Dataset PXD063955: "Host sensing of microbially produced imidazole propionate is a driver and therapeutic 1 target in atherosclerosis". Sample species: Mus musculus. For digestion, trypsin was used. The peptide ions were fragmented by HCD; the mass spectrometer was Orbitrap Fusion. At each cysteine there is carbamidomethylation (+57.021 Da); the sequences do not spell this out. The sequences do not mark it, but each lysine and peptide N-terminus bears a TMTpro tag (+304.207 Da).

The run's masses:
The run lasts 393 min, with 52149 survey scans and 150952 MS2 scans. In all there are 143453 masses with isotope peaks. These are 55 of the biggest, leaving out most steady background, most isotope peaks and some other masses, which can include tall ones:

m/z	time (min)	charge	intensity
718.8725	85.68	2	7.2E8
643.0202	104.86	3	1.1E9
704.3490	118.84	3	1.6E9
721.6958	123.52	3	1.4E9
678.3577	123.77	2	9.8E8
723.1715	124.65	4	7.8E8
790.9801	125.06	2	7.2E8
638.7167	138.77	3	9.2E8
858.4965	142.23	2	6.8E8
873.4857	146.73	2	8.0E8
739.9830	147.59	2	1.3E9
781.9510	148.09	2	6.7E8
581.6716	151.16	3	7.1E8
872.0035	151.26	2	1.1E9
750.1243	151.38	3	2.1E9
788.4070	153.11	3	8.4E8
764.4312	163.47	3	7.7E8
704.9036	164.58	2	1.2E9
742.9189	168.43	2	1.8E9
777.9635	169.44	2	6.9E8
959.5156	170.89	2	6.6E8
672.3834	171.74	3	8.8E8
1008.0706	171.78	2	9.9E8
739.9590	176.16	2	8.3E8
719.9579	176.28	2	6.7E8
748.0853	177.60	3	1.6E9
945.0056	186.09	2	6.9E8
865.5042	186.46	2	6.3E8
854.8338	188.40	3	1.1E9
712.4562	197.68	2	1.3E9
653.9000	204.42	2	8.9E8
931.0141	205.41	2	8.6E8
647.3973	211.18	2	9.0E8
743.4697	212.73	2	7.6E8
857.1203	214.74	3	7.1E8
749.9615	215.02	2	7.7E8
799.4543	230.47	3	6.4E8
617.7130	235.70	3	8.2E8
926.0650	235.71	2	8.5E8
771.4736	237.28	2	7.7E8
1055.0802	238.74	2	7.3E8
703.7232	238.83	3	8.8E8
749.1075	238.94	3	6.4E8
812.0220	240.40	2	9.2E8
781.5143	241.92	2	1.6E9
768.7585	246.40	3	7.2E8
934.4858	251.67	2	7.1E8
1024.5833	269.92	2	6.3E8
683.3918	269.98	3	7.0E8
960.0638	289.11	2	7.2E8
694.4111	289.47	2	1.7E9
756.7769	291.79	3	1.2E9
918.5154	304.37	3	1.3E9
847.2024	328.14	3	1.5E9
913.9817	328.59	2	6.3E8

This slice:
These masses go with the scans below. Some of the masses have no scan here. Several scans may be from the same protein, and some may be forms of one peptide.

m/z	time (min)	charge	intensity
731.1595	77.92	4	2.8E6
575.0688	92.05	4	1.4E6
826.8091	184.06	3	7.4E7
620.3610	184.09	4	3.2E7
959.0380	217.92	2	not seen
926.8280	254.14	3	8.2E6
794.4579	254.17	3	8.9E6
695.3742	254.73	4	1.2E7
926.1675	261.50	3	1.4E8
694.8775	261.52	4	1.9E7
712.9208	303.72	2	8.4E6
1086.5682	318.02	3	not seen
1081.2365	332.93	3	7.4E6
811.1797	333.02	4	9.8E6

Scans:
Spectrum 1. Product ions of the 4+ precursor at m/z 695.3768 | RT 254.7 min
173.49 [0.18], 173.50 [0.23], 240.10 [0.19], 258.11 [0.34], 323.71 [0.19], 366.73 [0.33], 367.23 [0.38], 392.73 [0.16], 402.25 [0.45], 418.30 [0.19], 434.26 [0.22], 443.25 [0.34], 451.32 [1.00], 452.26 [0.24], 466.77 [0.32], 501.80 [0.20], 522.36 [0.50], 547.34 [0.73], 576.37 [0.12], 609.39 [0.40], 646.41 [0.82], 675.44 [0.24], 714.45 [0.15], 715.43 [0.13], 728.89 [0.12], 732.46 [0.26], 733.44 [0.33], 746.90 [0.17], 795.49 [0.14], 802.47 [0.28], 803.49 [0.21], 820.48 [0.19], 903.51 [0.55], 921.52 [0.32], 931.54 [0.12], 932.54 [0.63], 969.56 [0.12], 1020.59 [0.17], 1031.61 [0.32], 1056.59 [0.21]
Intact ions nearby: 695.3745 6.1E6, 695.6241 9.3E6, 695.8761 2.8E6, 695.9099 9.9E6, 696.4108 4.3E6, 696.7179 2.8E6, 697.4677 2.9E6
Labelled peaks: 451.32 (y1), 522.36 (y2), 609.39 (y3), 795.49 (y5), 969.56 (y7), 1056.59 (y8), 434.26 (b1), 547.34 (b2), 646.41 (b3), 733.44 (b4), 820.48 (b5), 921.52 (b6), 1020.59 (b7), 715.43 (b4-H2O), 802.47 (b5-H2O), 903.51 (b6-H2O), 240.10 (internal QE-H2O), 258.11 (internal QE)
Peptide matches: {"ELVSSTVSGAQEMVSSSVSSAK": 0.99}
From: Perilipin-3 (Plin3, Q9DBG5)

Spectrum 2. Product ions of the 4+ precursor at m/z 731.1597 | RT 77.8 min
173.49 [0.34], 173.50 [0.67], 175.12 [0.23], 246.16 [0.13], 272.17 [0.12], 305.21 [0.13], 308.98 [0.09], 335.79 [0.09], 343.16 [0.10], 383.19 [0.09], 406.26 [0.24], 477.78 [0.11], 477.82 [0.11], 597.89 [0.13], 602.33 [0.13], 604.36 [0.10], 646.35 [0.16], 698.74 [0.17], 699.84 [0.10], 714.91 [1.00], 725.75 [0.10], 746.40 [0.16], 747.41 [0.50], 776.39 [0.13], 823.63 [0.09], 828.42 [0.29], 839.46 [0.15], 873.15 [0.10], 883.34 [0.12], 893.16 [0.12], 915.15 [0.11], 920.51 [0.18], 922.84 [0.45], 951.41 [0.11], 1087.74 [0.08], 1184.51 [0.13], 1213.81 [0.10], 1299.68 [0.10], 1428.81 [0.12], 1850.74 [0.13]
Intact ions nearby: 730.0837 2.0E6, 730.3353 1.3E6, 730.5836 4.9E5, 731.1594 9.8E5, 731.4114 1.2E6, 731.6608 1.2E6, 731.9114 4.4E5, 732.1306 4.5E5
Labelled peaks: 175.12 (y1), 246.16 (y2), 602.33 (y5), 828.42 (y7), 1428.81 (y10), 714.91 (y10++), 839.46 (y17+++), 406.26 (b1), 746.40 (b4), 747.41 (b8++), 698.74 (b11+++), 305.21 (whole tag)
Peptide matches: {"TPQDAEKDPAKPEQVEAR": 0.90}
From: Perilipin-3 (Plin3, Q9DBG5)

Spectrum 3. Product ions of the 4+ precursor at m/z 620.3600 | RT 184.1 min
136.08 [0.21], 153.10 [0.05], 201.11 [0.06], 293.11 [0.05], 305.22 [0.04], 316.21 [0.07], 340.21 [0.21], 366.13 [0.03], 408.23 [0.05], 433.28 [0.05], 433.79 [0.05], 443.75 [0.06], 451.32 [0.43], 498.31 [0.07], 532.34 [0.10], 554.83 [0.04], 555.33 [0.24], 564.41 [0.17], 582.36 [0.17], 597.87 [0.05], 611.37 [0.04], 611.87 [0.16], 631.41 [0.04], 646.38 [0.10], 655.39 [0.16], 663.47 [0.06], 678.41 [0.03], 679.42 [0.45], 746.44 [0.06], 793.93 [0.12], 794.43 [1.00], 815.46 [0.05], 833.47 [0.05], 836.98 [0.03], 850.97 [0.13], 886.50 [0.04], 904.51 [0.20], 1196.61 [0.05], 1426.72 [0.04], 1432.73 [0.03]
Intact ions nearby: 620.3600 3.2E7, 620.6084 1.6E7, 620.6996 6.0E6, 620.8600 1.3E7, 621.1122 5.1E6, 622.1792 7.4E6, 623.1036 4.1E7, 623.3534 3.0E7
Labelled peaks: 451.32 (y1), 582.36 (y2), 679.42 (y3), 340.21 (y3++), 433.79 (b2++), 498.31 (b3++), 555.33 (b4++), 611.87 (b5++), 655.39 (b6++), 794.43 (b8++), 850.97 (b9++), 646.38 (b6-H2O++), 366.13 (internal SYD), 136.08 (imm. Y), 305.22 (whole tag)
Peptide matches: {"EKENLSYDLVPMK": 0.99}
From: Heat shock protein 105 kDa (Hsph1, Q61699)

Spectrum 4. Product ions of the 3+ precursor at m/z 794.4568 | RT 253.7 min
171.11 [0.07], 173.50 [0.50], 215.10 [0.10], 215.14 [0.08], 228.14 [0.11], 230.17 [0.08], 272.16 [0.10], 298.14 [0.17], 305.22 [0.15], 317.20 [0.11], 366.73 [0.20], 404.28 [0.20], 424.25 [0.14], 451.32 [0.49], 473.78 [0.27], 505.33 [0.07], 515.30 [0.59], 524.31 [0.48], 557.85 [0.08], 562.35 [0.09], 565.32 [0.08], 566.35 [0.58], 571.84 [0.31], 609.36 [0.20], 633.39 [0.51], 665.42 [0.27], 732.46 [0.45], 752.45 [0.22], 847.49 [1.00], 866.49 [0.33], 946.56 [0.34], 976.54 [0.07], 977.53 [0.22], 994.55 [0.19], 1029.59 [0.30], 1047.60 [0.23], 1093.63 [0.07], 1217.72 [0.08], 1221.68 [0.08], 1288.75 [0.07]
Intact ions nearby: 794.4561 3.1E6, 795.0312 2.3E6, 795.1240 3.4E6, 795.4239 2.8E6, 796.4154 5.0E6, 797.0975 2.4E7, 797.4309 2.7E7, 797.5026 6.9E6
Labelled peaks: 451.32 (y1), 566.35 (y2), 665.42 (y3), 752.45 (y4), 866.49 (y5), 994.55 (y6), 1093.63 (y7), 1221.68 (y9), 404.28 (b1), 505.33 (b2), 562.35 (b3), 633.39 (b4), 732.46 (b5), 847.49 (b6), 946.56 (b7), 1047.60 (b8), 1217.72 (b10), 1288.75 (b11), 976.54 (y6-H2O), 977.53 (y6-NH3), 1029.59 (b8-H2O), 171.11 (internal AV), 215.10 (internal VD), 215.14 (internal TL), 228.14 (internal VQ), 272.16 (internal TLG), 305.22 (whole tag)
Peptide matches: {"VTGAVDVTLGAVQNSVDK": 0.99}
From: Perilipin-3 (Plin3, Q9DBG5)

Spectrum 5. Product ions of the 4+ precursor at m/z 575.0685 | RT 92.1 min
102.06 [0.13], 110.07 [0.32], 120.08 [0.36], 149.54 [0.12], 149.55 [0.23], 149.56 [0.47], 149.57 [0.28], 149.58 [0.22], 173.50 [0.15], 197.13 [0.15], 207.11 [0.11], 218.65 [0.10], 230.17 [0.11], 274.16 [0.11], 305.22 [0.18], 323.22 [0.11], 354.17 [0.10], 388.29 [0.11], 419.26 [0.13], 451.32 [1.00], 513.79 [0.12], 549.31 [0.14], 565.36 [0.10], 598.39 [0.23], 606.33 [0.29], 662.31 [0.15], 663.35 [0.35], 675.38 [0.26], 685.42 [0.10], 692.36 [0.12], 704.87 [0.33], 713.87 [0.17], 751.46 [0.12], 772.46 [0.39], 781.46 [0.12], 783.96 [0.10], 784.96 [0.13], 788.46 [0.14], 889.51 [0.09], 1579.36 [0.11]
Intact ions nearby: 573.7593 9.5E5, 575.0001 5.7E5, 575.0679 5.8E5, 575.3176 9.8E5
Labelled peaks: 451.32 (y1), 598.39 (y2), 685.42 (y3), 772.46 (y4), 419.26 (b1), 675.38 (b3), 788.46 (b4), 889.51 (b5), 513.79 (b6++), 549.31 (b7++), 606.33 (b8++), 663.35 (b9++), 713.87 (b10++), 110.07 (imm. H), 120.08 (imm. F), 305.22 (whole tag)
Peptide matches: {"NQQITHANNTVSSFK": 0.99}
From: Heat shock protein 105 kDa (Hsph1, Q61699)

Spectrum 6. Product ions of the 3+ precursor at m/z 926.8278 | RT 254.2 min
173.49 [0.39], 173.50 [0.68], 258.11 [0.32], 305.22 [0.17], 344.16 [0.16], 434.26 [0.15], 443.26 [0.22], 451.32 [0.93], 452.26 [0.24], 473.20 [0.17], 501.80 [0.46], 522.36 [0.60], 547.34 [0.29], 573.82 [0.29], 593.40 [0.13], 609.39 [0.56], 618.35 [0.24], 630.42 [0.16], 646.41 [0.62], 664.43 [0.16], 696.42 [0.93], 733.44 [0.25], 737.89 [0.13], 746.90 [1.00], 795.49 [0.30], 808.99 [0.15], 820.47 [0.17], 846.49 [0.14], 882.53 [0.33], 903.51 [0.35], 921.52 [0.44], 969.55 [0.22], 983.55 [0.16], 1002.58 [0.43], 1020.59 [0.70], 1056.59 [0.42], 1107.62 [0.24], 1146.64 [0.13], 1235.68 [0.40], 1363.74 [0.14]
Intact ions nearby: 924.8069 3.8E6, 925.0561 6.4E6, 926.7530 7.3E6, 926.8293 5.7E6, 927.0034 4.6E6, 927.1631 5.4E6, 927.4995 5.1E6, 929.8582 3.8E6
The same neutral mass as scan 1, at another charge. The peaks in common include scan 1's b6, b7, y1, y2, y3, y5, y7 and y8.
Labelled peaks: 451.32 (y1), 522.36 (y2), 609.39 (y3), 696.42 (y4), 795.49 (y5), 882.53 (y6), 969.55 (y7), 1056.59 (y8), 434.26 (b1), 547.34 (b2), 646.41 (b3), 733.44 (b4), 820.47 (b5), 921.52 (b6), 1020.59 (b7), 1107.62 (b8), 1235.68 (b10), 1363.74 (b11), 903.51 (b6-H2O), 1002.58 (b7-H2O), 1146.64 (b9-H2O), 258.11 (internal QE), 344.16 (internal SGAQ), 305.22 (whole tag)
Peptide matches: {"ELVSSTVSGAQEMVSSSVSSAK": 0.99}
From: Perilipin-3 (Plin3, Q9DBG5)

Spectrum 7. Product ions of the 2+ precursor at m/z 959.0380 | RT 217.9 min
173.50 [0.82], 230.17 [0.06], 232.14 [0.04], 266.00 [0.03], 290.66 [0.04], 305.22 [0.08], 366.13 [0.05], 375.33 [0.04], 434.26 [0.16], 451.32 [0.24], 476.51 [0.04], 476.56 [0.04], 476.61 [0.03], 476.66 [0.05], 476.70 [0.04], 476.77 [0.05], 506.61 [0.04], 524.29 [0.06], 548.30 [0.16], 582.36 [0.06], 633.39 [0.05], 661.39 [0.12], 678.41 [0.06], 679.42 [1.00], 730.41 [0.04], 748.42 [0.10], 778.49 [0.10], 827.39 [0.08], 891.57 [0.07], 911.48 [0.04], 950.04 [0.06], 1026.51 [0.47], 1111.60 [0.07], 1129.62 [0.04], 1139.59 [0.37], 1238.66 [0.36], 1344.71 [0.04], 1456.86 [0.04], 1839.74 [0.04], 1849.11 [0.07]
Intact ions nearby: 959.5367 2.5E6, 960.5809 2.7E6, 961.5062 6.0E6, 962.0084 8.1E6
Compared with scan 3, the neutral mass is about 561.35 Da lighter. Shared peaks include that scan's y1, y2 and y3.
Labelled peaks: 451.32 (y1), 582.36 (y2), 679.42 (y3), 778.49 (y4), 891.57 (y5), 434.26 (b1), 548.30 (b2), 661.39 (b3), 748.42 (b4), 911.48 (b5), 1026.51 (b6), 1139.59 (b7), 1238.66 (b8), 730.41 (b4-H2O), 633.39 (a3), 1111.60 (a7), 950.04 (p-H2O++), 366.13 (internal SYD), 305.22 (whole tag)
Peptide matches: {"ENLSYDLVPMK": 0.99}
From: Heat shock protein 105 kDa (Hsph1, Q61699)

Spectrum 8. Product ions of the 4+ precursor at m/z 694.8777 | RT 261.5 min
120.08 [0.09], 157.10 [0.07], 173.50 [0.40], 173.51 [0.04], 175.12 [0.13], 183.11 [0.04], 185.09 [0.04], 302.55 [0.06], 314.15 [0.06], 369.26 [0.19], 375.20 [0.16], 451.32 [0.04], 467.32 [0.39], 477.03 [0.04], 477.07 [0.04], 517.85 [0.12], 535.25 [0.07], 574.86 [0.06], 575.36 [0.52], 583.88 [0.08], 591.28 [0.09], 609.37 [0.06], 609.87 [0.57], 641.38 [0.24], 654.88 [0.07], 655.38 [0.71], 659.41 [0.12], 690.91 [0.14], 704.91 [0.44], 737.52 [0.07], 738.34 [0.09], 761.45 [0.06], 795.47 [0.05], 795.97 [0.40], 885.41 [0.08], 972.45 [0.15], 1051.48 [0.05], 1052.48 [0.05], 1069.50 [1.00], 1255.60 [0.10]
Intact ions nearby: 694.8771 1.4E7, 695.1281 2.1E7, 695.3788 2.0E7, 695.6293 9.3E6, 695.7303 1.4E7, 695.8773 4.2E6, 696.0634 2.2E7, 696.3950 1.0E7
Labelled peaks: 175.12 (y1), 375.20 (y3), 591.28 (y5), 738.34 (y6), 885.41 (y7), 972.45 (y8), 1069.50 (y9), 535.25 (y9++), 1255.60 (y11), 737.52 (b1), 369.26 (b1++), 467.32 (b3++), 517.85 (b4++), 575.36 (b5++), 655.38 (b6++), 704.91 (b7++), 761.45 (b8++), 1051.48 (y9-H2O), 795.97 (b9-H2O++), 157.10 (internal PS-CO), 185.09 (internal PS), 120.08 (imm. F), 1052.48 (y9-H2O 13C)
Peptide matches: {"KPVTDCVISVPSFFTDAER": 0.99}
From: Heat shock protein 105 kDa (Hsph1, Q61699)

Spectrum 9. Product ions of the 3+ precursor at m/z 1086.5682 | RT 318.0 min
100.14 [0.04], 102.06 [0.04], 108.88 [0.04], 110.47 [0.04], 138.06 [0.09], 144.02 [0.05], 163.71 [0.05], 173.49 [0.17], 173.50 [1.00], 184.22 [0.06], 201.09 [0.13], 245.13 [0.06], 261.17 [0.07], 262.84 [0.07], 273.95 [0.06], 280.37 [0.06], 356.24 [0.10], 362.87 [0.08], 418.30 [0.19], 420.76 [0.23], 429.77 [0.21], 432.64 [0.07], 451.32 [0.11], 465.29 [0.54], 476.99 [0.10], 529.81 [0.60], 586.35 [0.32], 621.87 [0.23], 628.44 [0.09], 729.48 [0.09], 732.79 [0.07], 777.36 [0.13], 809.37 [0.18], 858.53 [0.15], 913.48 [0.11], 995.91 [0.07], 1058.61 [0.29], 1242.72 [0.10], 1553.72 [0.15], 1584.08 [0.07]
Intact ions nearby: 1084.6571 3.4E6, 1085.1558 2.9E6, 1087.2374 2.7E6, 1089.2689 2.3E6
Labelled peaks: 809.37 (y14++), 418.30 (b1), 628.44 (b3), 729.48 (b4), 858.53 (b5), 1058.61 (b7), 1242.72 (b9), 913.48 (y8-CH4SO), 1553.72 (y14-CH4SO), 777.36 (y14-CH4SO++), 102.06 (imm. E)
Peptide matches: {"LPLTEAELALIATPPEDSDM[Oxidation]ASLQQQR": 0.90}
From: Perilipin-3 (Plin3, Q9DBG5)

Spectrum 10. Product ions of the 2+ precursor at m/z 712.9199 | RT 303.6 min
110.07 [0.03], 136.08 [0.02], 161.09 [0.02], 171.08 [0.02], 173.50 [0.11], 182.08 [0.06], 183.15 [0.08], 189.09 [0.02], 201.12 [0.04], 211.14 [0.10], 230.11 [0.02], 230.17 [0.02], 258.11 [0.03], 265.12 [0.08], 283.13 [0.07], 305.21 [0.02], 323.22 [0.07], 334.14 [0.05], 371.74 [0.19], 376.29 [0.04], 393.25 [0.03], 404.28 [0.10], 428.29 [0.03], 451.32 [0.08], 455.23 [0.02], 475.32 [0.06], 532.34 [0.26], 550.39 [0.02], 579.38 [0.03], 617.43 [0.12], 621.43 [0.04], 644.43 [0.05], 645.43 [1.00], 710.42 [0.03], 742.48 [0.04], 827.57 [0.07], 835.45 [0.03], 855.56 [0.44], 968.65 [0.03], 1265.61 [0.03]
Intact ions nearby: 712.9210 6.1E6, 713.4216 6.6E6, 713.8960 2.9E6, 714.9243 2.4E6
Labelled peaks: 182.08 (y1), 283.13 (y2), 404.28 (b1), 475.32 (b2), 532.34 (b3), 645.43 (b4), 742.48 (b5), 855.56 (b6), 968.65 (b7), 265.12 (y2-H2O), 376.29 (a1), 617.43 (a4), 827.57 (a6), 161.09 (internal ST-CO), 171.08 (internal ST-H2O), 183.15 (internal LP-CO), 189.09 (internal ST), 201.12 (internal IS), 211.14 (internal LP), 136.08 (imm. Y), 305.21 (whole tag)
Peptide matches: {"VAGLPLISSTY": 0.99}
From: Perilipin-3 (Plin3, Q9DBG5)

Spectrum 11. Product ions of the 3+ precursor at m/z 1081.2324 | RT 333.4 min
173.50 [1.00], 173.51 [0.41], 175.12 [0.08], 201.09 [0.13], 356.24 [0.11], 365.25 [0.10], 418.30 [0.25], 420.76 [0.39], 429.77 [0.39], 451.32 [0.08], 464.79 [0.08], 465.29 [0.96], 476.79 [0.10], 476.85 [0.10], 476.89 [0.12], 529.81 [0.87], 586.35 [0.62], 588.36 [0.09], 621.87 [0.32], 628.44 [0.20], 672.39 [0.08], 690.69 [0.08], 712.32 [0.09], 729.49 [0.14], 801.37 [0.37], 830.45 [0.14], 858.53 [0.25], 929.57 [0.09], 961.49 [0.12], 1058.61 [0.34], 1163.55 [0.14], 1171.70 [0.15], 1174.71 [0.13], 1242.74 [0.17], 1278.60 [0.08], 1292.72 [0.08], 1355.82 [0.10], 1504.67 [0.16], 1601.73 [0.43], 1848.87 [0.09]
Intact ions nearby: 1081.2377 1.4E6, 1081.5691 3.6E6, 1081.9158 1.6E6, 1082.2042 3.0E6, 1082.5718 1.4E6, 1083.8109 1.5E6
Compared with scan 9, the neutral mass is about 16.01 Da lighter. Recurring here: scan 9's b1, b3, b4, b5, b7 and b9. Moved by the same mass, divided by the ion's charge: that scan's y14++ to 801.37.
Labelled peaks: 175.12 (y1), 672.39 (y5), 830.45 (y7), 961.49 (y8), 1163.55 (y10), 1278.60 (y11), 1504.67 (y13), 1601.73 (y14), 801.37 (y14++), 418.30 (b1), 628.44 (b3), 729.49 (b4), 858.53 (b5), 929.57 (b6), 1058.61 (b7), 1171.70 (b8), 1242.74 (b9), 1355.82 (b10)
Peptide matches: {"LPLTEAELALIATPPEDSDMASLQQQR": 0.90}
From: Perilipin-3 (Plin3, Q9DBG5)

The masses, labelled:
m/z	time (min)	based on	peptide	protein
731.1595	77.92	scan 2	TPQDAEKDPAKPEQVEAR	Plin3
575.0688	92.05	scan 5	NQQITHANNTVSSFK	Hsph1
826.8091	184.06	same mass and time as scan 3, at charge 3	EKENLSYDLVPMK	Hsph1
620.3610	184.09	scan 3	EKENLSYDLVPMK	Hsph1
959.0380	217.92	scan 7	ENLSYDLVPMK	Hsph1
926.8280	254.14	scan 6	ELVSSTVSGAQEMVSSSVSSAK	Plin3
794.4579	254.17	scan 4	VTGAVDVTLGAVQNSVDK	Plin3
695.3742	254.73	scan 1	ELVSSTVSGAQEMVSSSVSSAK	Plin3
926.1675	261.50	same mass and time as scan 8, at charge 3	KPVTDCVISVPSFFTDAER	Hsph1
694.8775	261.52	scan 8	KPVTDCVISVPSFFTDAER	Hsph1
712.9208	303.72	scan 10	VAGLPLISSTY	Plin3
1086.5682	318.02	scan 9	LPLTEAELALIATPPEDSDM[Oxidation]ASLQQQR	Plin3
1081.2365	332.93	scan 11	LPLTEAELALIATPPEDSDMASLQQQR	Plin3
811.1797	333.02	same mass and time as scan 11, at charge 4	LPLTEAELALIATPPEDSDMASLQQQR	Plin3

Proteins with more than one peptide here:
- Scans 1, 2, 4, 6, 9, 10 and 11: 5 peptides of Perilipin-3 (Plin3, Q9DBG5). These scans cover residues 29-39, 123-144, 151-168, 208-234 and 312-329 of its 437 residues.
- Scans 3, 5, 7 and 8: 4 peptides of Heat shock protein 105 kDa (Hsph1, Q61699). These scans cover residues 54-68, 83-95 and 135-153 of its 858 residues.